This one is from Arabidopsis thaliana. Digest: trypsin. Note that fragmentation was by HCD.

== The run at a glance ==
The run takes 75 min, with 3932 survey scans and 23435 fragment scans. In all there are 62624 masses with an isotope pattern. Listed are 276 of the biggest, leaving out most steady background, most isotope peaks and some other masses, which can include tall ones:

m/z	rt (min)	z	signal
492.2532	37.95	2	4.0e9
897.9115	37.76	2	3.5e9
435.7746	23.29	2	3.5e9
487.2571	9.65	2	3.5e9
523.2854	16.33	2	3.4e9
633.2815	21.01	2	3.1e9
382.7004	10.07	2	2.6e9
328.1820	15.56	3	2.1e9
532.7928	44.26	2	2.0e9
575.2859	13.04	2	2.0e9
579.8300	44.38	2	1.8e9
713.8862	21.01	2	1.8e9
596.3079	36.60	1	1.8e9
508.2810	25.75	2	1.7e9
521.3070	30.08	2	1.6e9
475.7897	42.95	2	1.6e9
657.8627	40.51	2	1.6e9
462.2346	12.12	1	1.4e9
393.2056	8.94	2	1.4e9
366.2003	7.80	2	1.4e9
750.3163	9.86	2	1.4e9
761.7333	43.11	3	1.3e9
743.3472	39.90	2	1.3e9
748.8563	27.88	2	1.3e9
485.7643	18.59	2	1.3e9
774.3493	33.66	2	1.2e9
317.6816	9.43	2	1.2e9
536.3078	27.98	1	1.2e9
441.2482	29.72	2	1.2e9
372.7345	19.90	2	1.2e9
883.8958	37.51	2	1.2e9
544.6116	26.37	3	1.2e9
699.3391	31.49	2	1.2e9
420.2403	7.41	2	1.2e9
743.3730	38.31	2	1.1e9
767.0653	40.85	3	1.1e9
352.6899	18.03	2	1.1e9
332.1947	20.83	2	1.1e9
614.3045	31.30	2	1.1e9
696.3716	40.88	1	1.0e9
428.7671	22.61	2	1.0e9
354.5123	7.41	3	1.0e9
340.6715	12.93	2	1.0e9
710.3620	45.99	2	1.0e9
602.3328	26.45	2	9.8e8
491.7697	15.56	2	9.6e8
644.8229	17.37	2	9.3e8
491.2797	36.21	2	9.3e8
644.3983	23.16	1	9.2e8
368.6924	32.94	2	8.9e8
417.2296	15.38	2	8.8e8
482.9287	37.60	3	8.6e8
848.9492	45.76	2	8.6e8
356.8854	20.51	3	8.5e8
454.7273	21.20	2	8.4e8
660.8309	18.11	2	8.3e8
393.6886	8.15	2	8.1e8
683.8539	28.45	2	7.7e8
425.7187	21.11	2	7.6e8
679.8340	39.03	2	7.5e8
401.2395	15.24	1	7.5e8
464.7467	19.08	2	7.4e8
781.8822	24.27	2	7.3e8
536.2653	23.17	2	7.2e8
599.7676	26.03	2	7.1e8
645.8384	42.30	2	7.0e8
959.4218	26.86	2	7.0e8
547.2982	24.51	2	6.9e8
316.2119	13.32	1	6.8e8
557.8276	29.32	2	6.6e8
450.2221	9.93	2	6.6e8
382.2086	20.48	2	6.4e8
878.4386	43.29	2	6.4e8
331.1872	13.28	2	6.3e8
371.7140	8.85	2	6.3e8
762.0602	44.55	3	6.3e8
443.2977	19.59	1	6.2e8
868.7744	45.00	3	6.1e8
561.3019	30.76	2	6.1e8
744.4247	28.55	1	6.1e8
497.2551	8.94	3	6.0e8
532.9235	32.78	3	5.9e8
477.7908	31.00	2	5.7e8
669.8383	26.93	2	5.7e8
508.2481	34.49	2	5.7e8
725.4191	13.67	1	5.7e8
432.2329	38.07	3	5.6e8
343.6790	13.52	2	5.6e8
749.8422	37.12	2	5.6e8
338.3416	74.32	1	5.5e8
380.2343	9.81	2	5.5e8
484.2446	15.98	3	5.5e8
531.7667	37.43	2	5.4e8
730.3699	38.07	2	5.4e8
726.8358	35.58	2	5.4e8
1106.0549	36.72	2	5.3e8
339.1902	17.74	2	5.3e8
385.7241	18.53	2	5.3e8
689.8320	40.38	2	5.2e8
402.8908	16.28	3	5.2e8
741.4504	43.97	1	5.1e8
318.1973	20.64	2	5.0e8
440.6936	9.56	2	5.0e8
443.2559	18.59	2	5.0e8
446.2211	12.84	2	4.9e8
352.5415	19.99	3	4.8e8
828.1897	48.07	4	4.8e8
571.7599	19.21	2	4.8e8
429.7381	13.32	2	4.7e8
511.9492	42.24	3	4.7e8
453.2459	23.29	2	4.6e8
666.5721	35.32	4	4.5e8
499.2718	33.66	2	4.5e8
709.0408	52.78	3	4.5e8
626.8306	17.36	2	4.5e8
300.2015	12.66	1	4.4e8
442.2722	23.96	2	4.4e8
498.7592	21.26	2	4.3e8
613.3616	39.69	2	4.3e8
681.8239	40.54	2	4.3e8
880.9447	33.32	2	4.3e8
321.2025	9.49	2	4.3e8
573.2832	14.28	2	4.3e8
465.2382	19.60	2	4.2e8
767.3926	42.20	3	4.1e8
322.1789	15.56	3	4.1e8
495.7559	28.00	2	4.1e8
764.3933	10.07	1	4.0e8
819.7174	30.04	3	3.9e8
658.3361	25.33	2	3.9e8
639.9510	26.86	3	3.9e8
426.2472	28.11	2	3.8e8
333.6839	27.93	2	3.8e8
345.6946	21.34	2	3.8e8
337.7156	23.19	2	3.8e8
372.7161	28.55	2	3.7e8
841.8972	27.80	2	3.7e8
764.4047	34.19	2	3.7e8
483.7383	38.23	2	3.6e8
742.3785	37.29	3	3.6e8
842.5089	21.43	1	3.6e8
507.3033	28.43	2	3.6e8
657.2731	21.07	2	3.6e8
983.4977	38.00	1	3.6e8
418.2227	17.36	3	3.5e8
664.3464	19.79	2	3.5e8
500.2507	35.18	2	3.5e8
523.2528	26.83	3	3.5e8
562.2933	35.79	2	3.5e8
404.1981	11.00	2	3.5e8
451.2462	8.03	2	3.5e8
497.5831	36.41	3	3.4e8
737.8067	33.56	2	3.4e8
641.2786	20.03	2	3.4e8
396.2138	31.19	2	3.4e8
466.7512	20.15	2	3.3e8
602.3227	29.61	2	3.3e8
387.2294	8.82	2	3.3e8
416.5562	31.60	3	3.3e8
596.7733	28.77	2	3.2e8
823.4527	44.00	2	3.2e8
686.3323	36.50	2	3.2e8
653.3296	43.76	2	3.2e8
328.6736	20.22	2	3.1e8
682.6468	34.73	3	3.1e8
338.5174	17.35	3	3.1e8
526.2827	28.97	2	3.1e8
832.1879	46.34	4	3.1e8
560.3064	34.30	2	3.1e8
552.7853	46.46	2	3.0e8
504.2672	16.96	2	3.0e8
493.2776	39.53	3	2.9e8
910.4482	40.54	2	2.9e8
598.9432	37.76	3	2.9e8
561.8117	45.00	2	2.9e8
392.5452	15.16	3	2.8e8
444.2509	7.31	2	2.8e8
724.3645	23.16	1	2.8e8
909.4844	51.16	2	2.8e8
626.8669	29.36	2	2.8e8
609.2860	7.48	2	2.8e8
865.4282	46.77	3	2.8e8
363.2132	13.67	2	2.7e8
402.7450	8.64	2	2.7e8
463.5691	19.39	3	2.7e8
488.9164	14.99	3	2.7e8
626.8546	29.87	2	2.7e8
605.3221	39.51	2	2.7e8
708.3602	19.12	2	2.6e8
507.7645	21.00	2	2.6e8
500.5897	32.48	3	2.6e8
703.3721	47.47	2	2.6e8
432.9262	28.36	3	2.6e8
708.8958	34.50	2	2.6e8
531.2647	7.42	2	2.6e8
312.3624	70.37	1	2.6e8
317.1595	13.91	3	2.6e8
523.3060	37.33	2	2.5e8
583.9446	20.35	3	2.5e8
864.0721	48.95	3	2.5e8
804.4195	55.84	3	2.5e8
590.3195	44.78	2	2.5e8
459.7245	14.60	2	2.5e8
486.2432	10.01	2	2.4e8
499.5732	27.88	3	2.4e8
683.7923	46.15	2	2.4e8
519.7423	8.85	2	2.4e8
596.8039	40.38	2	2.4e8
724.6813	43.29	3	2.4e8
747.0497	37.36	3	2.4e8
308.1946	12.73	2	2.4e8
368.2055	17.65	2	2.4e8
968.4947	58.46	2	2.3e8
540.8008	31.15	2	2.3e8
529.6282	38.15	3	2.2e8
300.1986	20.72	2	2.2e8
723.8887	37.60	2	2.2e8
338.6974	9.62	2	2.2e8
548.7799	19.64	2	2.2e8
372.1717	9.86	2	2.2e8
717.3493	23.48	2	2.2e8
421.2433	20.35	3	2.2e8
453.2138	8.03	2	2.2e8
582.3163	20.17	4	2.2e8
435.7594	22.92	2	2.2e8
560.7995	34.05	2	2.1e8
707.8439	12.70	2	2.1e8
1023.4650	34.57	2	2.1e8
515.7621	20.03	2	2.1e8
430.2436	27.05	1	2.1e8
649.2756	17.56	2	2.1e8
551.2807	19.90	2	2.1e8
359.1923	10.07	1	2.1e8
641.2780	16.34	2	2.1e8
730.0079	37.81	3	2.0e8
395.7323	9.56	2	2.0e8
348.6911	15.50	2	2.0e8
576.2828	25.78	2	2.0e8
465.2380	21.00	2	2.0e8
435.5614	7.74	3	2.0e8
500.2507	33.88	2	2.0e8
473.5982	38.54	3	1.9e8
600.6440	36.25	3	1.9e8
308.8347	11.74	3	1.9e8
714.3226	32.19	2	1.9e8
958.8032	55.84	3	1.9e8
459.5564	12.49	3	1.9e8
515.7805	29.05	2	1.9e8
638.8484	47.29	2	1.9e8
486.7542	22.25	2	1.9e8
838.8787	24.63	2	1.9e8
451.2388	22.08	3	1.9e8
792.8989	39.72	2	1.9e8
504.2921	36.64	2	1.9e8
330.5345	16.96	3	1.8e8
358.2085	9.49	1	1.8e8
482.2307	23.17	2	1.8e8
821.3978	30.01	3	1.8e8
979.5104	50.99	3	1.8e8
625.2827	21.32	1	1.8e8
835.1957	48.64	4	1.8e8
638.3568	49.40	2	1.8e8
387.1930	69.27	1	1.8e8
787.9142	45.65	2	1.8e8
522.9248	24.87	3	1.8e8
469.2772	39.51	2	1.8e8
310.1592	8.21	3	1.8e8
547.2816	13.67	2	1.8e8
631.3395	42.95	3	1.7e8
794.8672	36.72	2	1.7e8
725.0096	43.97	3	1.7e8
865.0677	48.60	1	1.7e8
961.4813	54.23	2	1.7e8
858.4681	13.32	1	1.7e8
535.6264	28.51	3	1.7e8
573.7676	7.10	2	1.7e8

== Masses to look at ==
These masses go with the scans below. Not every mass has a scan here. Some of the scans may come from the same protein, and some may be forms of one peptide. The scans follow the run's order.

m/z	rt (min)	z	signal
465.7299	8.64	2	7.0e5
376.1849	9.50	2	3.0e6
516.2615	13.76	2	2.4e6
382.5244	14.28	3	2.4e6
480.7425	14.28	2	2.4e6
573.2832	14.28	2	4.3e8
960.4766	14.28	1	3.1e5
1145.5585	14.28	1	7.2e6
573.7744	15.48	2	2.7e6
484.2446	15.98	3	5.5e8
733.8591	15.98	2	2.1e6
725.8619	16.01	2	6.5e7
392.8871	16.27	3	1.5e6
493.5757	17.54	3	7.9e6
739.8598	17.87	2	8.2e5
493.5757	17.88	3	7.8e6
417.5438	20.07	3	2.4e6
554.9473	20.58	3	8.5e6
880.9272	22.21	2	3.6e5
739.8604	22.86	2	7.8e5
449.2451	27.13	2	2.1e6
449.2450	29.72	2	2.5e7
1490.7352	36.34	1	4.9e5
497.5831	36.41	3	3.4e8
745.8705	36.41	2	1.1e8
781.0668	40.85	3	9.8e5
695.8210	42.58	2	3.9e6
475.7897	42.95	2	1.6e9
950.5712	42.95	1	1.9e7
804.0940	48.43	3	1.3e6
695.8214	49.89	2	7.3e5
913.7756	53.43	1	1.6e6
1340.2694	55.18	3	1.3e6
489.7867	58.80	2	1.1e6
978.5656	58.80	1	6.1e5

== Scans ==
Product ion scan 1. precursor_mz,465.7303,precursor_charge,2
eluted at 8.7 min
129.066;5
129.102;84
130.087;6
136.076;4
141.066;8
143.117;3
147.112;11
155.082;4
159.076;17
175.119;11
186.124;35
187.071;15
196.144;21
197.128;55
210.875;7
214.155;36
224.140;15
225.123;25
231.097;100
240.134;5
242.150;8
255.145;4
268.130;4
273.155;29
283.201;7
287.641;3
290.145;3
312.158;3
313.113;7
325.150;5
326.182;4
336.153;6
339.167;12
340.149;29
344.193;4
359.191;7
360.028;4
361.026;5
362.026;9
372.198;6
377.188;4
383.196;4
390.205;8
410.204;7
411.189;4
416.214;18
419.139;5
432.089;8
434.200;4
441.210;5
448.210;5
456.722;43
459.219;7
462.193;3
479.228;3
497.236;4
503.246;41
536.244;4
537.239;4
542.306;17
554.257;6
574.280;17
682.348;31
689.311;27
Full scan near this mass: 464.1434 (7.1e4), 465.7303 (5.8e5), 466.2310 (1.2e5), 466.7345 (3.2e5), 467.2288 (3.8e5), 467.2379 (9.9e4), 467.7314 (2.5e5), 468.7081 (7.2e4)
Peptide matches:
- QLDASGKPD (high)
Assignments:
- 231.10: y2
- 359.19: y3
- 416.21: y4
- 503.25: y5
- 574.28: y6
- 287.64: y6^2
- 689.31: y7
- 242.15: b2
- 336.15: y7-H2O^2
- 224.14: b2-H2O
- 225.12: b2-NH3
- 339.17: b3-H2O
- 340.15: b3-NH3
- 410.20: b4-H2O
- 411.19: b4-NH3
- 497.24: b5-H2O
- 554.26: b6-H2O
- 682.35: b7-H2O
- 390.21: b8-H2O^2
- 214.16: a2
- 456.72: precursor-H2O^2
- 141.07: int(AS-H2O)
- 159.08: int(AS)
- 186.12: int(GK)
- 187.07: int(DA)
- 255.15: int(SGK-H2O)
- 273.16: int(SGK)
- 344.19: int(ASGK)

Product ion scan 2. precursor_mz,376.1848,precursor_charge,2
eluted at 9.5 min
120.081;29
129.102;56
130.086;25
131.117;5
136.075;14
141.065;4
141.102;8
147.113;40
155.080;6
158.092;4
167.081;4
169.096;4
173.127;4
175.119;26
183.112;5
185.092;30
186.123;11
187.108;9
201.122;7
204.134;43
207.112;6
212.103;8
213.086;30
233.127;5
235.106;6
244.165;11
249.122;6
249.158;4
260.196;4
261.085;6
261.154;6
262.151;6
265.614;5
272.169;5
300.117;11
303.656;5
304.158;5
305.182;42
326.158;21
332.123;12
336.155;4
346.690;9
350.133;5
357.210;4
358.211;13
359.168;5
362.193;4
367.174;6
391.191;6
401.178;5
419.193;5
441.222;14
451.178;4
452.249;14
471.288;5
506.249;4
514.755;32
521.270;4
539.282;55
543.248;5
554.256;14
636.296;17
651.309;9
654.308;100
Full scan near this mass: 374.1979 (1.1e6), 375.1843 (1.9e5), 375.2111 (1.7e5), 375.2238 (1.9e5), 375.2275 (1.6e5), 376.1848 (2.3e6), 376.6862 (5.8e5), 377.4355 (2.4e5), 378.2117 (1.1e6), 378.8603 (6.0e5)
Peptide matches:
- PDSFTGK (high)
Assignments:
- 147.11: y1
- 204.13: y2
- 305.18: y3
- 452.25: y4
- 539.28: y5
- 654.31: y6
- 213.09: b2
- 300.12: b3
- 129.10: y1-H2O
- 130.09: y1-NH3
- 186.12: y2-H2O
- 187.11: y2-NH3
- 521.27: y5-H2O
- 636.30: y6-H2O
- 185.09: a2
- 367.17: precursor-H2O^2
- 207.11: int(SF-CO)
- 235.11: int(SF)
- 249.12: int(FT)
- 332.12: int(DSF-H2O)
- 336.16: int(SFT)
- 350.13: int(DSF)
- 120.08: immonium F

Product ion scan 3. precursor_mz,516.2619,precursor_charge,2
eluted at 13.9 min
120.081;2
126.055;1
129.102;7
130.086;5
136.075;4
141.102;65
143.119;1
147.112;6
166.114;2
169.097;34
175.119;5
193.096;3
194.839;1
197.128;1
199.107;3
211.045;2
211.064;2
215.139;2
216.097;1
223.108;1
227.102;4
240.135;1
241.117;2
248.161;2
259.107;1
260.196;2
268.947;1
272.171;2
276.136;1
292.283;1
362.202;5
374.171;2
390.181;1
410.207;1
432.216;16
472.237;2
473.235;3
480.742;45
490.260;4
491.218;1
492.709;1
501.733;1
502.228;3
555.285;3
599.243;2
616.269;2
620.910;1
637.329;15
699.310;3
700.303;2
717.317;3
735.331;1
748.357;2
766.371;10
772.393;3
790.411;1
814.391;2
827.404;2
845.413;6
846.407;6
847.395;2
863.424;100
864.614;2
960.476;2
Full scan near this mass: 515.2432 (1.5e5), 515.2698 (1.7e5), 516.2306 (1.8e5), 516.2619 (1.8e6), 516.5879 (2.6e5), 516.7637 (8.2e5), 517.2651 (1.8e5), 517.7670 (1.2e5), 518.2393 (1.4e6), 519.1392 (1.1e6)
Peptide matches:
- APPEFQNTK (high)
Assignments:
- 147.11: y1
- 248.16: y2
- 362.20: y3
- 490.26: y4
- 637.33: y5
- 766.37: y6
- 863.42: y7
- 432.22: y7^2
- 960.48: y8
- 480.74: y8^2
- 169.10: b2
- 129.10: y1-H2O
- 130.09: y1-NH3
- 473.24: y4-NH3
- 748.36: y6-H2O
- 845.41: y7-H2O
- 141.10: a2
- 199.11: int(PE-CO)
- 216.10: int(NT)
- 227.10: int(PE)
- 374.17: int(PEF)
- 502.23: int(PEFQ)
- 616.27: int(PEFQN)
- 717.32: int(PEFQNT)
- 120.08: immonium F

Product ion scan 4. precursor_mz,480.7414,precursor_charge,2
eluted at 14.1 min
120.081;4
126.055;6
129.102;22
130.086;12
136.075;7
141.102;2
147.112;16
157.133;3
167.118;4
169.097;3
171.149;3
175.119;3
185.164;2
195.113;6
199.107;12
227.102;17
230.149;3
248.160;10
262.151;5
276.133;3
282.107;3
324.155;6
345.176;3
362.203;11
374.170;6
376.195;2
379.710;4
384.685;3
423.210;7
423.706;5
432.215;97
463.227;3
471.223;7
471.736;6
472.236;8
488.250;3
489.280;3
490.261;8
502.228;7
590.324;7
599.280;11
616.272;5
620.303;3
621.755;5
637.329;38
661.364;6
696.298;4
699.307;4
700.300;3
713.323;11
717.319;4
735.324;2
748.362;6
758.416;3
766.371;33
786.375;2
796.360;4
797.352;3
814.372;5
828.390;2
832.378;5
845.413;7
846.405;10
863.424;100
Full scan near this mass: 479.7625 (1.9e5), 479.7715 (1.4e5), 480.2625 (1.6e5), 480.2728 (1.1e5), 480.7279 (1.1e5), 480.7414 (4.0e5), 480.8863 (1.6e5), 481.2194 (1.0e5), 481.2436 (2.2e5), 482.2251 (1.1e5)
Against scan 3, this peptide measures about 71.04 Da lighter. Recurring here: that scan's y1, y2, y3, y4, y5, y6, y7 and y7^2.
Peptide matches:
- PPEFQNTK (high)
Assignments:
- 147.11: y1
- 248.16: y2
- 362.20: y3
- 490.26: y4
- 637.33: y5
- 766.37: y6
- 863.42: y7
- 432.22: y7^2
- 195.11: b2
- 324.16: b3
- 471.22: b4
- 599.28: b5
- 713.32: b6
- 814.37: b7
- 129.10: y1-H2O
- 130.09: y1-NH3
- 230.15: y2-H2O
- 345.18: y3-NH3
- 620.30: y5-NH3
- 748.36: y6-H2O
- 845.41: y7-H2O
- 846.41: y7-NH3
- 423.21: y7-H2O^2
- 423.71: y7-NH3^2
- 696.30: b6-NH3
- 796.36: b7-H2O
- 797.35: b7-NH3
- 167.12: a2
- 786.38: a7
- 471.74: precursor-H2O^2
- 199.11: int(PE-CO)
- 227.10: int(PE)
- 276.13: int(FQ)
- 374.17: int(PEF)
- 502.23: int(PEFQ)
- 616.27: int(PEFQN)
- 717.32: int(PEFQNT)
- 120.08: immonium F

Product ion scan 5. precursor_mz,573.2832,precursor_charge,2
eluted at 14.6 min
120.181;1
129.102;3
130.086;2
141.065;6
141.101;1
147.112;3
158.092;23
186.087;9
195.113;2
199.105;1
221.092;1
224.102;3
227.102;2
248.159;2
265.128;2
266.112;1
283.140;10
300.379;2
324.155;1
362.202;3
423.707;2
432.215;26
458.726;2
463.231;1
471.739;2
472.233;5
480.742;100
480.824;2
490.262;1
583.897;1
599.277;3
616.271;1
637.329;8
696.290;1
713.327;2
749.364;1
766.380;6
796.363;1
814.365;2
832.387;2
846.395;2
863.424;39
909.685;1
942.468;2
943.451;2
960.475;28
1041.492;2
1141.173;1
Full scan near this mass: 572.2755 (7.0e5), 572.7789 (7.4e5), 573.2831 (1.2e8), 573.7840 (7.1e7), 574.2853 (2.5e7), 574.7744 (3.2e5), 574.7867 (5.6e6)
Compared with scan 3, the neutral mass is about 114.04 Da heavier. The peaks in common include scan 3's y2, y3, y4, y5, y7, y7^2, y8 and y8^2. Shifted by that mass: that scan's b2 to 283.14 (b3 here).
Peptide matches:
- NAPPEFQNTK (high)
Assignments:
- 147.11: y1
- 248.16: y2
- 362.20: y3
- 490.26: y4
- 637.33: y5
- 863.42: y7
- 432.22: y7^2
- 960.48: y8
- 480.74: y8^2
- 186.09: b2
- 283.14: b3
- 129.10: y1-H2O
- 130.09: y1-NH3
- 846.40: y7-NH3
- 942.47: y8-H2O
- 943.45: y8-NH3
- 471.74: y8-H2O^2
- 472.23: y8-NH3^2
- 265.13: b3-H2O
- 266.11: b3-NH3
- 158.09: a2
- 195.11: int(PP)
- 199.11: int(PE-CO)
- 227.10: int(PE)
- 324.16: int(PPE)
- 599.28: int(PPEFQ)
- 616.27: int(PEFQN)
- 713.33: int(PPEFQN)

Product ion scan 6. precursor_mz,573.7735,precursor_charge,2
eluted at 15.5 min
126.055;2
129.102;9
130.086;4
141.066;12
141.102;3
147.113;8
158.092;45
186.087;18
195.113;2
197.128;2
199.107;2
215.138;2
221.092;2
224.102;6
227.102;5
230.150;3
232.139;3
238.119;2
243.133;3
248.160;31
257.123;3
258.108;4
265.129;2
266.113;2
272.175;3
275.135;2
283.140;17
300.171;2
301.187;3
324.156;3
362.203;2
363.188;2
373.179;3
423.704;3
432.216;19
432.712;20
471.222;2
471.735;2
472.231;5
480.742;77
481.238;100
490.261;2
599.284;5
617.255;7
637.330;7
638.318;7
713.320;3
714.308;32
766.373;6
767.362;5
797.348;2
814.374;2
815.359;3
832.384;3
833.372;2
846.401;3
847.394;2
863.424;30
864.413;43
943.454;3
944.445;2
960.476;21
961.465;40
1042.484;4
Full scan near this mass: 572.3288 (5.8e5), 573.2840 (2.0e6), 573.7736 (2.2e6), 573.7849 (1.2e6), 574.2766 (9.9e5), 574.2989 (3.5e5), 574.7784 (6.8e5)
Compared with scan 5, the neutral mass is about 0.98 Da heavier. Shared peaks include scan 5's b2, b3, y1 and y2. Moved by the same mass, divided by the ion's charge: that scan's y3 to 363.19, y5 to 638.32, y7 to 864.41, y7^2 to 432.71, y8 to 961.47.
Peptide matches:
- NAPPEFQN[Deamidated]TK (fairly high)
Assignments:
- 147.11: y1
- 248.16: y2
- 363.19: y3
- 638.32: y5
- 767.36: y6
- 864.41: y7
- 432.71: y7^2
- 961.47: y8
- 481.24: y8^2
- 186.09: b2
- 283.14: b3
- 129.10: y1-H2O
- 130.09: y1-NH3
- 230.15: y2-H2O
- 846.40: y7-H2O
- 847.39: y7-NH3
- 423.70: y7-H2O^2
- 943.45: y8-H2O
- 944.45: y8-NH3
- 472.23: y8-H2O^2
- 265.13: b3-H2O
- 266.11: b3-NH3
- 158.09: a2
- 195.11: int(PP)
- 199.11: int(PE-CO)
- 227.10: int(PE)
- 324.16: int(PPE)
- 471.22: int(PPEF)
- 599.28: int(PPEFQ)
- 617.26: int(PEFQN[Deamidated])
- 714.31: int(PPEFQN[Deamidated])

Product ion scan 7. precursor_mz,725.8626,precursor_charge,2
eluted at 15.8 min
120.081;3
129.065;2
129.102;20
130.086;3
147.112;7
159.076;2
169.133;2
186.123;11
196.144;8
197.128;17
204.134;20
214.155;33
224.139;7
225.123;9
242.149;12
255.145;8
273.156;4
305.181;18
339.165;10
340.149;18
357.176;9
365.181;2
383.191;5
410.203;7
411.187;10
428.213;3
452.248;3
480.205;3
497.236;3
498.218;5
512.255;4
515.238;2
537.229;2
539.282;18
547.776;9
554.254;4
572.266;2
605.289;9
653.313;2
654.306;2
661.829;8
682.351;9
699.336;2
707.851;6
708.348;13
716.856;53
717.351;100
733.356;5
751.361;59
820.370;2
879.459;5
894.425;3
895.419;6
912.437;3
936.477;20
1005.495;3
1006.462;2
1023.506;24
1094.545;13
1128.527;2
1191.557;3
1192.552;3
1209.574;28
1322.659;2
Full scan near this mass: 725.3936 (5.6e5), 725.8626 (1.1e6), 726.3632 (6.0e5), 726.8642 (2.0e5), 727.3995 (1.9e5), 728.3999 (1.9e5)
Against scan 1, the neutral mass is about 520.26 Da heavier. Shared peaks include that scan's b2. Moved by the same mass: that scan's y2 to 751.36 (y7 here), y3 to 879.46 (y8 here), y4 to 936.48 (y9 here), y5 to 1023.51 (y10 here), y6 to 1094.55 (y11 here).
Peptide matches:
- QLDASGKPDSFTGK (high)
Assignments:
- 147.11: y1
- 204.13: y2
- 305.18: y3
- 452.25: y4
- 539.28: y5
- 654.31: y6
- 751.36: y7
- 879.46: y8
- 936.48: y9
- 1023.51: y10
- 512.26: y10^2
- 1094.55: y11
- 547.78: y11^2
- 1209.57: y12
- 605.29: y12^2
- 1322.66: y13
- 661.83: y13^2
- 242.15: b2
- 357.18: b3
- 428.21: b4
- 572.27: b6
- 912.44: b9
- 129.10: y1-H2O
- 130.09: y1-NH3
- 186.12: y2-H2O
- 733.36: y7-H2O
- 1005.50: y10-H2O
- 1191.56: y12-H2O
- 1192.55: y12-NH3
- 653.31: y13-NH3^2
- 224.14: b2-H2O
- 225.12: b2-NH3
- 339.17: b3-H2O
- 340.15: b3-NH3
- 410.20: b4-H2O
- 411.19: b4-NH3
- 497.24: b5-H2O
- 498.22: b5-NH3
- 554.25: b6-H2O
- 682.35: b7-H2O
- 894.43: b9-H2O
- 895.42: b9-NH3
- 1128.53: b11-H2O
- 214.16: a2
- 716.86: precursor-H2O^2
- 717.35: precursor-NH3^2
- 159.08: int(AS)
- 255.15: int(SGK-H2O)
- 273.16: int(SGK)
- 120.08: immonium F

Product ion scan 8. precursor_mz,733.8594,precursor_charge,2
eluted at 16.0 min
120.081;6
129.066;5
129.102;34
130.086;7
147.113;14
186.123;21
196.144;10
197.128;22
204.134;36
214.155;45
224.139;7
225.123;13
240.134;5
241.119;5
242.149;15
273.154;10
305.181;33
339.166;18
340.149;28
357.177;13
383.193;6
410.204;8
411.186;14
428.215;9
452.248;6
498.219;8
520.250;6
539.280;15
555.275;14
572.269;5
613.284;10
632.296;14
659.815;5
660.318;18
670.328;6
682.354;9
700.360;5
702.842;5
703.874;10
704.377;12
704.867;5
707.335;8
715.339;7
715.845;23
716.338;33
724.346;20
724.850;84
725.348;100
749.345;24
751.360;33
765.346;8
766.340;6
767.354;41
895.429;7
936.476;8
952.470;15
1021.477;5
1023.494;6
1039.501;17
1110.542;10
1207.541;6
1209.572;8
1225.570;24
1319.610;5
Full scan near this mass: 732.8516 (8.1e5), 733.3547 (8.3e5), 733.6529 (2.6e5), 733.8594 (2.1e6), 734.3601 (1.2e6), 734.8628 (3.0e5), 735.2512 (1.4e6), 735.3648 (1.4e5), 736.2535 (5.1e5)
Against scan 7, the neutral mass is about 15.99 Da heavier. The peaks in common include scan 7's b3, b4, b6, y1, y2, y3, y4 and y5. Shifted by that mass, divided by the ion's charge: that scan's y7 to 767.35, y9 to 952.47, y10 to 1039.50, y10^2 to 520.25, y11 to 1110.54.
Peptide matches:
- QLDASGKP[Oxidation]DSFTGK (medium)
Assignments:
- 147.11: y1
- 204.13: y2
- 305.18: y3
- 452.25: y4
- 539.28: y5
- 767.35: y7
- 952.47: y9
- 1039.50: y10
- 520.25: y10^2
- 1110.54: y11
- 1225.57: y12
- 613.28: y12^2
- 242.15: b2
- 357.18: b3
- 428.22: b4
- 572.27: b6
- 700.36: b7
- 632.30: b12^2
- 129.10: y1-H2O
- 130.09: y1-NH3
- 186.12: y2-H2O
- 749.35: y7-H2O
- 1207.54: y12-H2O
- 224.14: b2-H2O
- 225.12: b2-NH3
- 339.17: b3-H2O
- 340.15: b3-NH3
- 410.20: b4-H2O
- 411.19: b4-NH3
- 498.22: b5-NH3
- 682.35: b7-H2O
- 214.16: a2
- 724.85: precursor-H2O^2
- 725.35: precursor-NH3^2
- 273.15: int(SGK)
- 120.08: immonium F

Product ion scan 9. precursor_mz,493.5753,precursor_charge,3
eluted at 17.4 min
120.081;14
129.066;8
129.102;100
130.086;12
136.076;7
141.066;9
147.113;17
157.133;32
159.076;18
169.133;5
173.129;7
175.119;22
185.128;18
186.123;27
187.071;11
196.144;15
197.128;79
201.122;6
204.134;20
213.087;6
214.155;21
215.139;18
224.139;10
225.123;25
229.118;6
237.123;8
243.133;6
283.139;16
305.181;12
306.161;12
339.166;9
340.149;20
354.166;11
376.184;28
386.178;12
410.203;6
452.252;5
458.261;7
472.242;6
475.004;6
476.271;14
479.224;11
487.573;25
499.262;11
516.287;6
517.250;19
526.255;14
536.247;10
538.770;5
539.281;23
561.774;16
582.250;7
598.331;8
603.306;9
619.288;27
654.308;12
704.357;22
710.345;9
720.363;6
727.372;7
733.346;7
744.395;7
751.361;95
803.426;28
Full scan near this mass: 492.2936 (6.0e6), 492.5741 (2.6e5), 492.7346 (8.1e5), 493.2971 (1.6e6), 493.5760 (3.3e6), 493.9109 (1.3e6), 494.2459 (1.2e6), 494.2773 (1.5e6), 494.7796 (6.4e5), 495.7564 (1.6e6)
Against scan 7, the neutral mass is about 27.99 Da heavier. Shared peaks include that scan's y1, y2, y3, y4, y5, y6 and y7. Shifted by that mass, divided by the ion's charge: scan 7's y10^2 to 526.26, y11^2 to 561.77, y12^2 to 619.29.
Peptide matches:
- QLDAS[Formyl]GKPDSFTGK (fairly high)
Assignments:
- 147.11: y1
- 204.13: y2
- 305.18: y3
- 452.25: y4
- 539.28: y5
- 654.31: y6
- 751.36: y7
- 376.18: y7^2
- 526.26: y10^2
- 561.77: y11^2
- 619.29: y12^2
- 129.10: y1-H2O
- 130.09: y1-NH3
- 186.12: y2-H2O
- 733.35: y7-H2O
- 517.25: y10-H2O^2
- 224.14: b2-H2O
- 225.12: b2-NH3
- 339.17: b3-H2O
- 340.15: b3-NH3
- 410.20: b4-H2O
- 582.25: b6-H2O
- 710.35: b7-H2O
- 214.16: a2
- 487.57: precursor-H2O^3
- 141.07: int(TG-H2O)
- 159.08: int(TG)
- 187.07: int(DA)
- 201.12: int(LD-CO)
- 213.09: int(PD)
- 229.12: int(LD)
- 120.08: immonium F

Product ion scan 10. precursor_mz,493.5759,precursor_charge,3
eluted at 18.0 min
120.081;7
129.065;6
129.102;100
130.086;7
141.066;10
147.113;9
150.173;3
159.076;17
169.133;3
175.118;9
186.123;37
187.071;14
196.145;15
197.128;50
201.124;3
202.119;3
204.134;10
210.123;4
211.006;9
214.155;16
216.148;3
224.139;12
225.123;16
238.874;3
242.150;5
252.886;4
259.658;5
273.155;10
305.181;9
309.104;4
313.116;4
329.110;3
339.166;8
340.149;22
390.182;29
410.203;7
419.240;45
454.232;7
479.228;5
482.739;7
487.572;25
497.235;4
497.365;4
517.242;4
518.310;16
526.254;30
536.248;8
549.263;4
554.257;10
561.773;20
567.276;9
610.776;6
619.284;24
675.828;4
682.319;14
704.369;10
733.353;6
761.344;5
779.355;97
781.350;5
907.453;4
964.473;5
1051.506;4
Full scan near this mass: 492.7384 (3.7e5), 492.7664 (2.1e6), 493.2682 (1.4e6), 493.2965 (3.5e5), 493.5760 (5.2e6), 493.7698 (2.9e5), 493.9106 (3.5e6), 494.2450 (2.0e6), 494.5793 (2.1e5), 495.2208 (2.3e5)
The same precursor as scan 9. A modification may sit on another residue here, which would move the fragments between the two sites. Shared peaks include that scan's y1, y2, y3, y10^2, y11^2 and y12^2.
Peptide matches:
- QLDASGKPDS[Formyl]FTGK (fairly high)
Assignments:
- 147.11: y1
- 204.13: y2
- 305.18: y3
- 567.28: y5
- 779.36: y7
- 390.18: y7^2
- 907.45: y8
- 454.23: y8^2
- 964.47: y9
- 482.74: y9^2
- 1051.51: y10
- 526.25: y10^2
- 561.77: y11^2
- 619.28: y12^2
- 675.83: y13^2
- 242.15: b2
- 129.10: y1-H2O
- 130.09: y1-NH3
- 186.12: y2-H2O
- 549.26: y5-H2O
- 761.34: y7-H2O
- 517.24: y10-H2O^2
- 610.78: y12-NH3^2
- 224.14: b2-H2O
- 225.12: b2-NH3
- 339.17: b3-H2O
- 340.15: b3-NH3
- 410.20: b4-H2O
- 497.24: b5-H2O
- 554.26: b6-H2O
- 214.16: a2
- 487.57: precursor-H2O^3
- 141.07: int(AS-H2O)
- 159.08: int(AS)
- 187.07: int(DA)
- 273.16: int(SGK)
- 120.08: immonium F

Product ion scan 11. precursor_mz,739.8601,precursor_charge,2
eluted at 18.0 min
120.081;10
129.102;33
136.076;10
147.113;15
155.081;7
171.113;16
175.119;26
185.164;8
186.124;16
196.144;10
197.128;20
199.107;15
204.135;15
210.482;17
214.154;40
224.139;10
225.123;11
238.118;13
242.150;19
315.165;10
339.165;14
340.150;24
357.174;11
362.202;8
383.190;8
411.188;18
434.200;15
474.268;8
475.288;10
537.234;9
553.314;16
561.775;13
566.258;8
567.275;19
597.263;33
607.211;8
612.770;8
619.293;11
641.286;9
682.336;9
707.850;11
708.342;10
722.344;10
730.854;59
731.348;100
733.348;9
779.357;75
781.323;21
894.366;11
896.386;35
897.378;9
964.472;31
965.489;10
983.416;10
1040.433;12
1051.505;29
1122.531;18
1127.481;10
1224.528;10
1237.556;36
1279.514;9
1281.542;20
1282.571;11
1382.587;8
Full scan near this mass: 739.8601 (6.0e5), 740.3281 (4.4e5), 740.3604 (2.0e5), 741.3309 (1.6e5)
The same neutral mass as scan 10, at another charge and at about the same time. A modification may sit on another residue here, which would move the fragments between the two sites. Recurring here: scan 10's y1, y2, y5, y7, y9, y10, y11^2 and y12^2.
Peptide matches:
- QLDASGKPDSFT[Formyl]GK (low)
- QLDASGKPDS[Formyl]FTGK (very low)
The fragments leave the site open.
Assignments under the best match:
- 147.11: y1
- 204.14: y2
- 567.28: y5
- 779.36: y7
- 964.47: y9
- 1051.51: y10
- 1122.53: y11
- 561.78: y11^2
- 1237.56: y12
- 619.29: y12^2
- 242.15: b2
- 357.17: b3
- 129.10: y1-H2O
- 186.12: y2-H2O
- 315.17: y3-H2O
- 224.14: b2-H2O
- 225.12: b2-NH3
- 339.17: b3-H2O
- 340.15: b3-NH3
- 411.19: b4-NH3
- 214.15: a2
- 730.85: precursor-H2O^2
- 731.35: precursor-NH3^2
- 120.08: immonium F

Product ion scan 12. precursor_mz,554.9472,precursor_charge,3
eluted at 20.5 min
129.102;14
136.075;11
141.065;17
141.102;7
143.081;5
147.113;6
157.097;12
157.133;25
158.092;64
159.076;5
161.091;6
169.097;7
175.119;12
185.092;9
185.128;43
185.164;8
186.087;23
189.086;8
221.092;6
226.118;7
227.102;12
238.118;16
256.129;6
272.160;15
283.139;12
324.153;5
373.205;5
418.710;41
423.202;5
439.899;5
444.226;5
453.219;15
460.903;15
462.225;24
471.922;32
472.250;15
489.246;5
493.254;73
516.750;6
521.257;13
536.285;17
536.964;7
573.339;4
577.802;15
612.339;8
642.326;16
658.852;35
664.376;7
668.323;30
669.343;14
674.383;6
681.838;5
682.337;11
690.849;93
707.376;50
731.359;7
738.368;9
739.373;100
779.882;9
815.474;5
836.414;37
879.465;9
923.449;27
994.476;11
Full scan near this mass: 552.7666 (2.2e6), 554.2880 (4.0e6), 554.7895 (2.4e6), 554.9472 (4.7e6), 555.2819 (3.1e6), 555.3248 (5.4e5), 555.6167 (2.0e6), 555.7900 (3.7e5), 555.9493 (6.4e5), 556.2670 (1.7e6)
Against scan 5, the neutral mass is about 517.27 Da heavier. Recurring here: that scan's b2 and b3. Shifted by that mass, divided by the ion's charge: scan 5's y1 to 664.38 (y5 here), y3 to 879.47 (y7 here), y7^2 to 690.85 (y11^2 here), y8^2 to 739.37 (y12^2 here).
Peptide matches:
- NAPPEFQNTKLM[Oxidation]TR (high)
Assignments:
- 175.12: y1
- 423.20: y3
- 536.29: y4
- 664.38: y5
- 879.47: y7
- 577.80: y9^2
- 642.33: y10^2
- 690.85: y11^2
- 460.90: y11^3
- 739.37: y12^2
- 493.25: y12^3
- 186.09: b2
- 283.14: b3
- 815.47: y7-CH4SO
- 658.85: y11-CH4SO^2
- 681.84: y11-H2O^2
- 682.34: y11-NH3^2
- 707.38: y12-CH4SO^2
- 158.09: a2
- 324.15: int(PPE)
- 472.25: int(QNTK)
Apparently also in the isolation window: LASPAFSEASK/2 at m/z 554.29, with y1 147.11, b2 185.13, b3 272.16, y5 521.26, y6 668.32, y8 836.41, y9 923.45, y10 994.48

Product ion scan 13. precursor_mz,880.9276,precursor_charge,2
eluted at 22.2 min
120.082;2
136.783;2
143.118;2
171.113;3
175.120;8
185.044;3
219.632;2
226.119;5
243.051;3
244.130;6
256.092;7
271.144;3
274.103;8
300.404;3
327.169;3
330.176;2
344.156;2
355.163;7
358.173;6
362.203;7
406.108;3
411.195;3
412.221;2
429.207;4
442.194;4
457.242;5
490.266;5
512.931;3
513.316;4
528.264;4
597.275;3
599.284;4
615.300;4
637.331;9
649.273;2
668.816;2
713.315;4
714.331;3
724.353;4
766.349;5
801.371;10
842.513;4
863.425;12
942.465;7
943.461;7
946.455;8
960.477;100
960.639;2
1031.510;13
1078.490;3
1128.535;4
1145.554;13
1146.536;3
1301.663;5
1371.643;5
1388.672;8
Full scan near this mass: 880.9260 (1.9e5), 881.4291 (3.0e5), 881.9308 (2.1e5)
Against scan 5, the neutral mass is about 615.29 Da heavier. The peaks in common include that scan's y3, y4, y5, y7 and y8. Moved by the same mass: that scan's b2 to 801.37 (b8 here).
Peptide matches:
- ADSVSK[Formyl]NAPPEFQNTK (fairly high)
Assignments:
- 362.20: y3
- 490.27: y4
- 637.33: y5
- 863.43: y7
- 960.48: y8
- 1031.51: y9
- 1145.55: y10
- 1388.67: y12
- 274.10: b3
- 801.37: b8
- 942.47: y8-H2O
- 943.46: y8-NH3
- 1128.54: y10-NH3
- 1371.64: y12-NH3
- 256.09: b3-H2O
- 355.16: b4-H2O
- 442.19: b5-H2O
- 713.32: b7-NH3
- 226.12: int(SK[Formyl]-H2O)
- 244.13: int(SK[Formyl])
- 344.16: int(QNT)
- 358.17: int(SK[Formyl]N)
- 429.21: int(SK[Formyl]NA)
- 457.24: int(VSK[Formyl]N)
- 599.28: int(PPEFQ)
- 120.08: immonium F

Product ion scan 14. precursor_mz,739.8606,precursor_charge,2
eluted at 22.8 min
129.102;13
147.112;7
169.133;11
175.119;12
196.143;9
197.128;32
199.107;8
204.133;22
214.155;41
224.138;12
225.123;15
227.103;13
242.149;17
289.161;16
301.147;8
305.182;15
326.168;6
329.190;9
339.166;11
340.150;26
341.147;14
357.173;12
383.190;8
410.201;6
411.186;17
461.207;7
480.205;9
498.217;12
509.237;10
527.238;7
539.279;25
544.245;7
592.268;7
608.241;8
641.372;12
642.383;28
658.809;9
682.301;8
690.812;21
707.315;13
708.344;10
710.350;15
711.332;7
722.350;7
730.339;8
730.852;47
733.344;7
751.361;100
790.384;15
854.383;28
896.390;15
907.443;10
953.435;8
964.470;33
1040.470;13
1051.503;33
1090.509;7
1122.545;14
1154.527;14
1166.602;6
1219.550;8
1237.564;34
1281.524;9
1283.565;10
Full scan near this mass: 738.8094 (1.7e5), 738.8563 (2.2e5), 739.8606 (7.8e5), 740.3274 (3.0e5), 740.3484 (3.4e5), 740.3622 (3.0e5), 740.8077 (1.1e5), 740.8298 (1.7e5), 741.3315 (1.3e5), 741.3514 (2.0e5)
Same neutral mass as scan 10, at another charge, but 5 min later. A modification may sit on another residue here, which would move the fragments between the two sites. Recurring here: scan 10's b2, y1, y2, y3, y8, y9 and y10.
Peptide matches:
- QLDASGK[Formyl]PDSFTGK (fairly high)
Assignments:
- 147.11: y1
- 204.13: y2
- 305.18: y3
- 539.28: y5
- 751.36: y7
- 907.44: y8
- 964.47: y9
- 1051.50: y10
- 1122.55: y11
- 1237.56: y12
- 242.15: b2
- 357.17: b3
- 129.10: y1-H2O
- 733.34: y7-H2O
- 1219.55: y12-H2O
- 224.14: b2-H2O
- 225.12: b2-NH3
- 339.17: b3-H2O
- 340.15: b3-NH3
- 410.20: b4-H2O
- 411.19: b4-NH3
- 498.22: b5-NH3
- 710.35: b7-H2O
- 711.33: b7-NH3
- 214.16: a2
- 730.85: precursor-H2O^2
- 301.15: int(SGK[Formyl])

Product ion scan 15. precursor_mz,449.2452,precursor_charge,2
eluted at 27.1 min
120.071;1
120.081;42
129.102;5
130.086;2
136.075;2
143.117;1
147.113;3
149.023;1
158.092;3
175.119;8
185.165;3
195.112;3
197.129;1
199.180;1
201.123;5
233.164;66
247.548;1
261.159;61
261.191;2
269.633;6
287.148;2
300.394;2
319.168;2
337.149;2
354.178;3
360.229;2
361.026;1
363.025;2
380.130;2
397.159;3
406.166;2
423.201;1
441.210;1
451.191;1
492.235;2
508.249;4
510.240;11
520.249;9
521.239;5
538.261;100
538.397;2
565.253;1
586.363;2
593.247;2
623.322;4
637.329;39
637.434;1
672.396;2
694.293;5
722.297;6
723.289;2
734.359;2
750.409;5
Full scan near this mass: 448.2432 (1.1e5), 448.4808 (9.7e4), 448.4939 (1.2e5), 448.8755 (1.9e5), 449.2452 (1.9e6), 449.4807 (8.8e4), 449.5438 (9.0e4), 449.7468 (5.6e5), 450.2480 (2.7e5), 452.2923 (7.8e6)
Peptide matches: unassigned

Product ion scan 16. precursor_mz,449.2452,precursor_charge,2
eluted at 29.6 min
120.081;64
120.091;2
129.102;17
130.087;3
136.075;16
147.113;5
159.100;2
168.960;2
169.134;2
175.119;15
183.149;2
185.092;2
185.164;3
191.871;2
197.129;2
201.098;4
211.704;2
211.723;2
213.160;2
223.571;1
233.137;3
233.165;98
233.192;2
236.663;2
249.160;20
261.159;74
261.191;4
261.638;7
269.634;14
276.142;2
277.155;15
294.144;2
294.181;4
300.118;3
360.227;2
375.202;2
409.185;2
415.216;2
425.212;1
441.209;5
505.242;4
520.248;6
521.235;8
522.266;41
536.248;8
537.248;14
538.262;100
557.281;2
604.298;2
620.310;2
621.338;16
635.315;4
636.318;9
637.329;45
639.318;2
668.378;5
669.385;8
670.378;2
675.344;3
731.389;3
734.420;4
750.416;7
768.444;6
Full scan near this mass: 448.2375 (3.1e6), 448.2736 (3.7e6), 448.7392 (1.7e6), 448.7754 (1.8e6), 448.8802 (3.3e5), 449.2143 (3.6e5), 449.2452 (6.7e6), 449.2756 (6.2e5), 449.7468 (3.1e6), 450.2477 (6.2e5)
Peptide matches:
- FLVP[Oxidation]SYR (medium)
Assignments:
- 175.12: y1
- 425.21: y3
- 538.26: y4
- 269.63: y4^2
- 637.33: y5
- 750.42: y6
- 261.16: b2
- 360.23: b3
- 520.25: y4-H2O
- 521.24: y4-NH3
- 233.17: a2
- 185.16: int(LV-CO)
- 213.16: int(LV)
- 120.08: immonium F
- 136.08: immonium Y

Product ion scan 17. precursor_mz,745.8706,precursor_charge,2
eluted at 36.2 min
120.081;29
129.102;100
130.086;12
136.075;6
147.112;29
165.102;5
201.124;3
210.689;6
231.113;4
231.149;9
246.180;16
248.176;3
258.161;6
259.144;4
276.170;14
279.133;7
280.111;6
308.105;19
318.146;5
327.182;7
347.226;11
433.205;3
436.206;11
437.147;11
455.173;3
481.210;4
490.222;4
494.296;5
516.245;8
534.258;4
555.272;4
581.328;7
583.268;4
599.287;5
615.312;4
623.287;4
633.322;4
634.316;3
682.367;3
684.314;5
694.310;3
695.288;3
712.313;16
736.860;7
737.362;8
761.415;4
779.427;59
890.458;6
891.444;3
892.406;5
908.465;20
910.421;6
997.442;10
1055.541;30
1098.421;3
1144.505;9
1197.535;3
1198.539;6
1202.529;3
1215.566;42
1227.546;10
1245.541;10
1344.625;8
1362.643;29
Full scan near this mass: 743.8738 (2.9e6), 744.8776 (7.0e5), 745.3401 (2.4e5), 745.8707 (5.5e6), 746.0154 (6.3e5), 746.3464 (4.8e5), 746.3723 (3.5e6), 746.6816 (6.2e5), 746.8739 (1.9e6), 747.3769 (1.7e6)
Peptide matches:
- KFC[Carbamidomethyl]FEPTSFTVK (high)
Assignments:
- 147.11: y1
- 246.18: y2
- 347.23: y3
- 494.30: y4
- 581.33: y5
- 682.37: y6
- 779.43: y7
- 908.47: y8
- 1055.54: y9
- 1215.57: y10
- 1362.64: y11
- 276.17: b2
- 436.21: b3
- 583.27: b4
- 712.31: b5
- 910.42: b7
- 997.44: b8
- 1144.51: b9
- 1245.54: b10
- 623.29: b10^2
- 1344.63: b11
- 129.10: y1-H2O
- 130.09: y1-NH3
- 761.42: y7-H2O
- 890.46: y8-H2O
- 891.44: y8-NH3
- 1198.54: y10-NH3
- 599.29: y10-H2O^2
- 258.16: b2-H2O
- 259.14: b2-NH3
- 694.31: b5-H2O
- 695.29: b5-NH3
- 892.41: b7-H2O
- 490.22: b8-H2O^2
- 1227.55: b10-H2O
- 248.18: a2
- 555.27: a4
- 684.31: a5
- 736.86: precursor-H2O^2
- 737.36: precursor-NH3^2
- 201.12: int(TV)
- 280.11: int(FC[Carbamidomethyl]-CO)
- 308.11: int(FC[Carbamidomethyl])
- 433.21: int(PTSF)
- 437.15: int(C[Carbamidomethyl]FE)
- 455.17: int(FC[Carbamidomethyl]F)
- 534.26: int(PTSFT)
- 633.32: int(PTSFTV)
- 120.08: immonium F

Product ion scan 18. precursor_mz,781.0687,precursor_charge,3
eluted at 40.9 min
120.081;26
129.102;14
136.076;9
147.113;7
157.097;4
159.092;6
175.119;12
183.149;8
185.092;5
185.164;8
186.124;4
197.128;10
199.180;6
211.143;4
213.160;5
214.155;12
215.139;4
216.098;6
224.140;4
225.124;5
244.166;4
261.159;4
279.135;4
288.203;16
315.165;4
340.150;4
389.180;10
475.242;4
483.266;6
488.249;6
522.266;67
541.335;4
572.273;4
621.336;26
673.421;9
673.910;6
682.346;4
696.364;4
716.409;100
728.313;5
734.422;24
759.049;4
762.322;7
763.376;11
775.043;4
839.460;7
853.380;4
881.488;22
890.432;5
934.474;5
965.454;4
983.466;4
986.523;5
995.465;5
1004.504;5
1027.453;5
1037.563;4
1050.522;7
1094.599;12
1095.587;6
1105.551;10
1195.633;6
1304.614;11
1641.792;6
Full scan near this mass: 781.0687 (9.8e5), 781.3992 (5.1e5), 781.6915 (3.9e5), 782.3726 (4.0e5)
Compared with scan 7, this peptide measures about 890.47 Da heavier. Recurring here: scan 7's b6. Moved by the same mass, divided by the ion's charge: scan 7's y2 to 1094.60 (y9 here), y3 to 1195.63 (y10 here), y12^2 to 1050.52 (y19^2 here).
Peptide matches:
- QLDASGKPDSFTGK[Formyl]FLVPSYR (fairly high)
Assignments:
- 175.12: y1
- 522.27: y4
- 621.34: y5
- 734.42: y6
- 881.49: y7
- 1094.60: y9
- 1195.63: y10
- 1050.52: y19^2
- 572.27: b6
- 1304.61: b13
- 716.41: y6-H2O
- 224.14: b2-H2O
- 225.12: b2-NH3
- 340.15: b3-NH3
- 682.35: b7-H2O
- 214.16: a2
- 157.10: int(PS-CO)
- 185.09: int(PS)
- 185.16: int(LV-CO)
- 186.12: int(GK)
- 197.13: int(VP)
- 213.16: int(LV)
- 216.10: int(ASG)
- 261.16: int(FL)
- 315.17: int(TGK[Formyl])
- 120.08: immonium F
- 136.08: immonium Y

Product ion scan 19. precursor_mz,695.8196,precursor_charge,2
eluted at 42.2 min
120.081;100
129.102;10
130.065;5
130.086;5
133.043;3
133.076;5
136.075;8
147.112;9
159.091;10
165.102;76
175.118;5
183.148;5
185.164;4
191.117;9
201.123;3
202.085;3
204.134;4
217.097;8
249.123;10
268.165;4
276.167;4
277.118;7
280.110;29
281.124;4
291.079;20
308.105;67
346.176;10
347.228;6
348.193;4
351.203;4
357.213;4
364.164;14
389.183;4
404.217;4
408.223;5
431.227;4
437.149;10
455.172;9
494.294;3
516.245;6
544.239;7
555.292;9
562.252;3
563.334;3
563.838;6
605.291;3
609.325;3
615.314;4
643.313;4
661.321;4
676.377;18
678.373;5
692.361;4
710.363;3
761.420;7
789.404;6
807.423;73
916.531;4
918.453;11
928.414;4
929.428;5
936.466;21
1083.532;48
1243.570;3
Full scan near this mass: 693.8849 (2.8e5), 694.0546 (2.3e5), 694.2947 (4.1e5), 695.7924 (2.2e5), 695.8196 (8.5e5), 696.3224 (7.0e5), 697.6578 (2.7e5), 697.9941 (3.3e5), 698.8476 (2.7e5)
Against scan 17, this peptide measures about 100.10 Da lighter. Recurring here: that scan's y1, y3 and y4.
Peptide matches:
- FC[Carbamidomethyl]FEPTS[Formyl]FTVK (fairly high)
Assignments:
- 147.11: y1
- 347.23: y3
- 494.29: y4
- 609.33: y5
- 710.36: y6
- 807.42: y7
- 404.22: y7^2
- 936.47: y8
- 1083.53: y9
- 1243.57: y10
- 308.11: b2
- 455.17: b3
- 129.10: y1-H2O
- 130.09: y1-NH3
- 692.36: y6-H2O
- 789.40: y7-H2O
- 918.45: y8-H2O
- 280.11: a2
- 201.12: int(TV)
- 249.12: int(FT)
- 277.12: int(FE)
- 348.19: int(FTV)
- 437.15: int(C[Carbamidomethyl]FE)
- 562.25: int(PTS[Formyl]FT)
- 661.32: int(PTS[Formyl]FTV)
- 120.08: immonium F
- 133.04: immonium C(cam)

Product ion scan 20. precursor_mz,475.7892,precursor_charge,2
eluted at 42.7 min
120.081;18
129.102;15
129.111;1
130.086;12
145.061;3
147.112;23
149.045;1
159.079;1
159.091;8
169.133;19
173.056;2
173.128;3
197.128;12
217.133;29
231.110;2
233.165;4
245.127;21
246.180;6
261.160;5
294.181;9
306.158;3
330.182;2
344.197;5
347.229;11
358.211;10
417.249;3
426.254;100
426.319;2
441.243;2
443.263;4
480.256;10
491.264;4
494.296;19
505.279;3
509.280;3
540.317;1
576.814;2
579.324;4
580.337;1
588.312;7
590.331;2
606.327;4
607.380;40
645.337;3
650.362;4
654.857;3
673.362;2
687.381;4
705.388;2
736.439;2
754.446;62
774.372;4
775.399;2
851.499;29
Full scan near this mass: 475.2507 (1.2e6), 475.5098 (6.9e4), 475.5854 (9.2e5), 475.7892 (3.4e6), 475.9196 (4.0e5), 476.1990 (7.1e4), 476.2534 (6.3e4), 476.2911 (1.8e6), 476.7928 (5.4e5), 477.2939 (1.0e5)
Peptide matches:
- VPFLFTVK (high)
Assignments:
- 147.11: y1
- 246.18: y2
- 347.23: y3
- 494.30: y4
- 607.38: y5
- 754.45: y6
- 851.50: y7
- 426.25: y7^2
- 197.13: b2
- 344.20: b3
- 705.39: b6
- 129.10: y1-H2O
- 130.09: y1-NH3
- 736.44: y6-H2O
- 417.25: y7-H2O^2
- 687.38: b6-H2O
- 169.13: a2
- 217.13: int(PF-CO)
- 233.17: int(FL-CO)
- 245.13: int(PF)
- 261.16: int(FL)
- 358.21: int(PFL)
- 505.28: int(PFLF)
- 606.33: int(PFLFT)
- 120.08: immonium F

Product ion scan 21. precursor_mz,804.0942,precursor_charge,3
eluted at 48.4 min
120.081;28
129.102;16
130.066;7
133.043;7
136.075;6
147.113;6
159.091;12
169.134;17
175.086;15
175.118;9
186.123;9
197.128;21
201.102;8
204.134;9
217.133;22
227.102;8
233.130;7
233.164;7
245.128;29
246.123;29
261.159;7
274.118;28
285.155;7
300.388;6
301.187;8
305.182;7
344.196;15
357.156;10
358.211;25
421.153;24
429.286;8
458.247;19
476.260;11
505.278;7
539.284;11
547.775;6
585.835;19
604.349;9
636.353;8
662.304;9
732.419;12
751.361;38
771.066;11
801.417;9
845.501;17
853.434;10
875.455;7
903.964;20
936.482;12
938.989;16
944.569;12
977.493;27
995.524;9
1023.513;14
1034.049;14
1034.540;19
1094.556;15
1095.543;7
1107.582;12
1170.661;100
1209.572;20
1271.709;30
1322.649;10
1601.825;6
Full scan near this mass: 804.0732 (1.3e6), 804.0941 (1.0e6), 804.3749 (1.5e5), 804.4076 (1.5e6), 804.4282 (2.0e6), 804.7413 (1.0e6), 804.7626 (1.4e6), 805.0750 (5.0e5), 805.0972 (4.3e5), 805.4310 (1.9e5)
Relative to scan 14, this peptide measures about 931.55 Da heavier. Shared peaks include that scan's y1, y2, y3, y5 and y7.
Peptide matches:
- VPFLFTVK[Formyl]QLDASGKPDSFTGK (medium)
- VPFLFT[Formyl]VKQLDASGKPDSFTGK (very low)
The fragments leave the site open.
Assignments under the best match:
- 147.11: y1
- 204.13: y2
- 305.18: y3
- 539.28: y5
- 751.36: y7
- 936.48: y9
- 1023.51: y10
- 1094.56: y11
- 547.78: y11^2
- 1209.57: y12
- 1322.65: y13
- 853.43: y16^2
- 903.96: y17^2
- 977.49: y18^2
- 1034.05: y19^2
- 1107.58: y20^2
- 771.07: y21^3
- 197.13: b2
- 344.20: b3
- 604.35: b5
- 129.10: y1-H2O
- 186.12: y2-H2O
- 1095.54: b20-NH3^2
- 169.13: a2
- 358.21: int(PFL)
- 505.28: int(PFLF)
- 120.08: immonium F

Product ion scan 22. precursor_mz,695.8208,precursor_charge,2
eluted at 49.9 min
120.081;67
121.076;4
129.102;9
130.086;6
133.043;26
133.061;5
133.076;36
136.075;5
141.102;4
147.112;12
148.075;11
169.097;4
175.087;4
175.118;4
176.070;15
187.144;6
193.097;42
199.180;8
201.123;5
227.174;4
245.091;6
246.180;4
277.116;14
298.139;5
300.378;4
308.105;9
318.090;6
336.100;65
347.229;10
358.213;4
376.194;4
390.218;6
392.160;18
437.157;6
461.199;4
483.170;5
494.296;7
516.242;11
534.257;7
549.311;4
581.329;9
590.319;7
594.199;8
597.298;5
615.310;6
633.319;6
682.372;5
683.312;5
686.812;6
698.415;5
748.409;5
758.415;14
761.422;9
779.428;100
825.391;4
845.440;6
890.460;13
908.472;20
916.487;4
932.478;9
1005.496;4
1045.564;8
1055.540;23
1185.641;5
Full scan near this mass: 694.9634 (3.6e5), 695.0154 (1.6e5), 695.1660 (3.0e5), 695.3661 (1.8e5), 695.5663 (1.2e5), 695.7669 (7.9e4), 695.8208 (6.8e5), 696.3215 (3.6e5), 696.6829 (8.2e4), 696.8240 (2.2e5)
The same precursor as scan 19, but 8 min later. A modification may sit on another residue here, which would move the fragments between the two sites. The peaks in common include scan 19's y1, y3 and y4.
Peptide matches:
- [Formyl]-FC[Carbamidomethyl]FEPTSFTVK (fairly high)
Assignments:
- 147.11: y1
- 246.18: y2
- 347.23: y3
- 494.30: y4
- 581.33: y5
- 682.37: y6
- 779.43: y7
- 390.22: y7^2
- 908.47: y8
- 1055.54: y9
- 176.07: b1
- 336.10: b2
- 483.17: b3
- 129.10: y1-H2O
- 130.09: y1-NH3
- 761.42: y7-H2O
- 890.46: y8-H2O
- 318.09: b2-H2O
- 594.20: b4-H2O
- 148.08: a1
- 308.11: a2
- 686.81: precursor-H2O^2
- 201.12: int(TV)
- 277.12: int(FE)
- 534.26: int(PTSFT)
- 633.32: int(PTSFTV)
- 120.08: immonium F
- 133.04: immonium C(cam)

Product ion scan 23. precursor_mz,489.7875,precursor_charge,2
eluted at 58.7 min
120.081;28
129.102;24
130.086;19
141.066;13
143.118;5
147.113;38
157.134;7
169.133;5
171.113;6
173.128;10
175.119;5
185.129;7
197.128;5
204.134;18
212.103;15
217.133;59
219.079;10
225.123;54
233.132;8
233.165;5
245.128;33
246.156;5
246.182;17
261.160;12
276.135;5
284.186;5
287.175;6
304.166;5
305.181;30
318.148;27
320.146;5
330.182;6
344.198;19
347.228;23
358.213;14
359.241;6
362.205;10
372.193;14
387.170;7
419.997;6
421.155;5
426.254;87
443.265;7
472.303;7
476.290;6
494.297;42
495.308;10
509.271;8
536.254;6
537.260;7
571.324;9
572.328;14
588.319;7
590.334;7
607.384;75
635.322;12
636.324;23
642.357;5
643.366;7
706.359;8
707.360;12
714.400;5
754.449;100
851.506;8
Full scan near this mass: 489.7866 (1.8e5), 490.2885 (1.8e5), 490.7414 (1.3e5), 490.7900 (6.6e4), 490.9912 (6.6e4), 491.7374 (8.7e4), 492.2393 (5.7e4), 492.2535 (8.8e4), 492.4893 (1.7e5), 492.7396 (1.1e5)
Relative to scan 20, the neutral mass is about 28.00 Da heavier. Recurring here: that scan's y1, y2, y3, y4, y5, y6, y7 and y7^2. Moved by the same mass: that scan's b2 to 225.12, b3 to 372.19.
Peptide matches:
- [Formyl]-VPFLFTVK (fairly high)
Assignments:
- 147.11: y1
- 246.18: y2
- 347.23: y3
- 494.30: y4
- 607.38: y5
- 754.45: y6
- 851.51: y7
- 426.25: y7^2
- 225.12: b2
- 372.19: b3
- 129.10: y1-H2O
- 130.09: y1-NH3
- 476.29: y4-H2O
- 197.13: a2
- 344.20: a3
- 217.13: int(PF-CO)
- 233.17: int(FL-CO)
- 245.13: int(PF)
- 261.16: int(FL)
- 358.21: int(PFL)
- 362.21: int(LFT)
- 120.08: immonium F

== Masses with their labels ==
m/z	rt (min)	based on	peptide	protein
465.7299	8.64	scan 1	QLDASGKPD	PSBO1
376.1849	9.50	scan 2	PDSFTGK	PSBO1
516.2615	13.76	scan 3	APPEFQNTK	PSBO1
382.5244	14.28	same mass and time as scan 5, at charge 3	NAPPEFQNTK	PSBO1
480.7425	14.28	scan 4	PPEFQNTK	PSBO1
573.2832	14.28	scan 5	NAPPEFQNTK	PSBO1
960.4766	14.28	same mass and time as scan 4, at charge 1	PPEFQNTK	PSBO1
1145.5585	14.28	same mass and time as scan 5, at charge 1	NAPPEFQNTK	PSBO1
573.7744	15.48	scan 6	NAPPEFQN[Deamidated]TK	PSBO1
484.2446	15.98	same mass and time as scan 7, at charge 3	QLDASGKPDSFTGK	PSBO1
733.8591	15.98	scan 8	QLDASGKP[Oxidation]DSFTGK (uncertain)	PSBO1, if the peptide is right
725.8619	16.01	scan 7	QLDASGKPDSFTGK	PSBO1
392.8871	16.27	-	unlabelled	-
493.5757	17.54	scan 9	QLDAS[Formyl]GKPDSFTGK	PSBO1
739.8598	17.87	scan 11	QLDASGKPDSFT[Formyl]GK (site uncertain)	PSBO1
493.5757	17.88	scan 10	QLDASGKPDS[Formyl]FTGK	PSBO1
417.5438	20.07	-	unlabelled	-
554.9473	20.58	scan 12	NAPPEFQNTKLM[Oxidation]TR	PSBO1
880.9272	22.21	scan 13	ADSVSK[Formyl]NAPPEFQNTK	PSBO1
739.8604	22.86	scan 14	QLDASGK[Formyl]PDSFTGK	PSBO1
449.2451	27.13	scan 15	unlabelled	-
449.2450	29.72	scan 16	FLVP[Oxidation]SYR (uncertain)	PSBO1 (or a close relative), if the peptide is right
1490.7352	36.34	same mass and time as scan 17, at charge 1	KFC[Carbamidomethyl]FEPTSFTVK	PSBO1 (or a close relative)
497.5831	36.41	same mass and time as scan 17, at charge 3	KFC[Carbamidomethyl]FEPTSFTVK	PSBO1 (or a close relative)
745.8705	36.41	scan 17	KFC[Carbamidomethyl]FEPTSFTVK	PSBO1 (or a close relative)
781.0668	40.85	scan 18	QLDASGKPDSFTGK[Formyl]FLVPSYR	PSBO1
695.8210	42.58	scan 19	FC[Carbamidomethyl]FEPTS[Formyl]FTVK	PSBO1 (or a close relative)
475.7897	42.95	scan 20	VPFLFTVK	PSBO1 (or a close relative)
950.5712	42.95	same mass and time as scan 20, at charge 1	VPFLFTVK	PSBO1 (or a close relative)
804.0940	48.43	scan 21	VPFLFTVK[Formyl]QLDASGKPDSFTGK (site uncertain)	PSBO1
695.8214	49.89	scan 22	[Formyl]-FC[Carbamidomethyl]FEPTSFTVK	PSBO1 (or a close relative)
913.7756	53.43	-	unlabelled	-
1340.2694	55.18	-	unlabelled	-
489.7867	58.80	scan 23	[Formyl]-VPFLFTVK	PSBO1 (or a close relative)
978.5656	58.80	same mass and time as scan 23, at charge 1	[Formyl]-VPFLFTVK	PSBO1 (or a close relative)

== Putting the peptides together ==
- Scans 1, 2, 3, 4, 5, 6, 7, 9, 10, 11, 12, 13, 14, 17, 18, 19, 20, 21, 22 and 23: 13 peptides of Oxygen-evolving enhancer protein 1-1, chloroplastic (PSBO1, P23321). These scans cover residues 135-166 and 209-237 of its 332 residues. 3 of the peptides could also come from a close relative. Scans 8 and 16 may belong here too.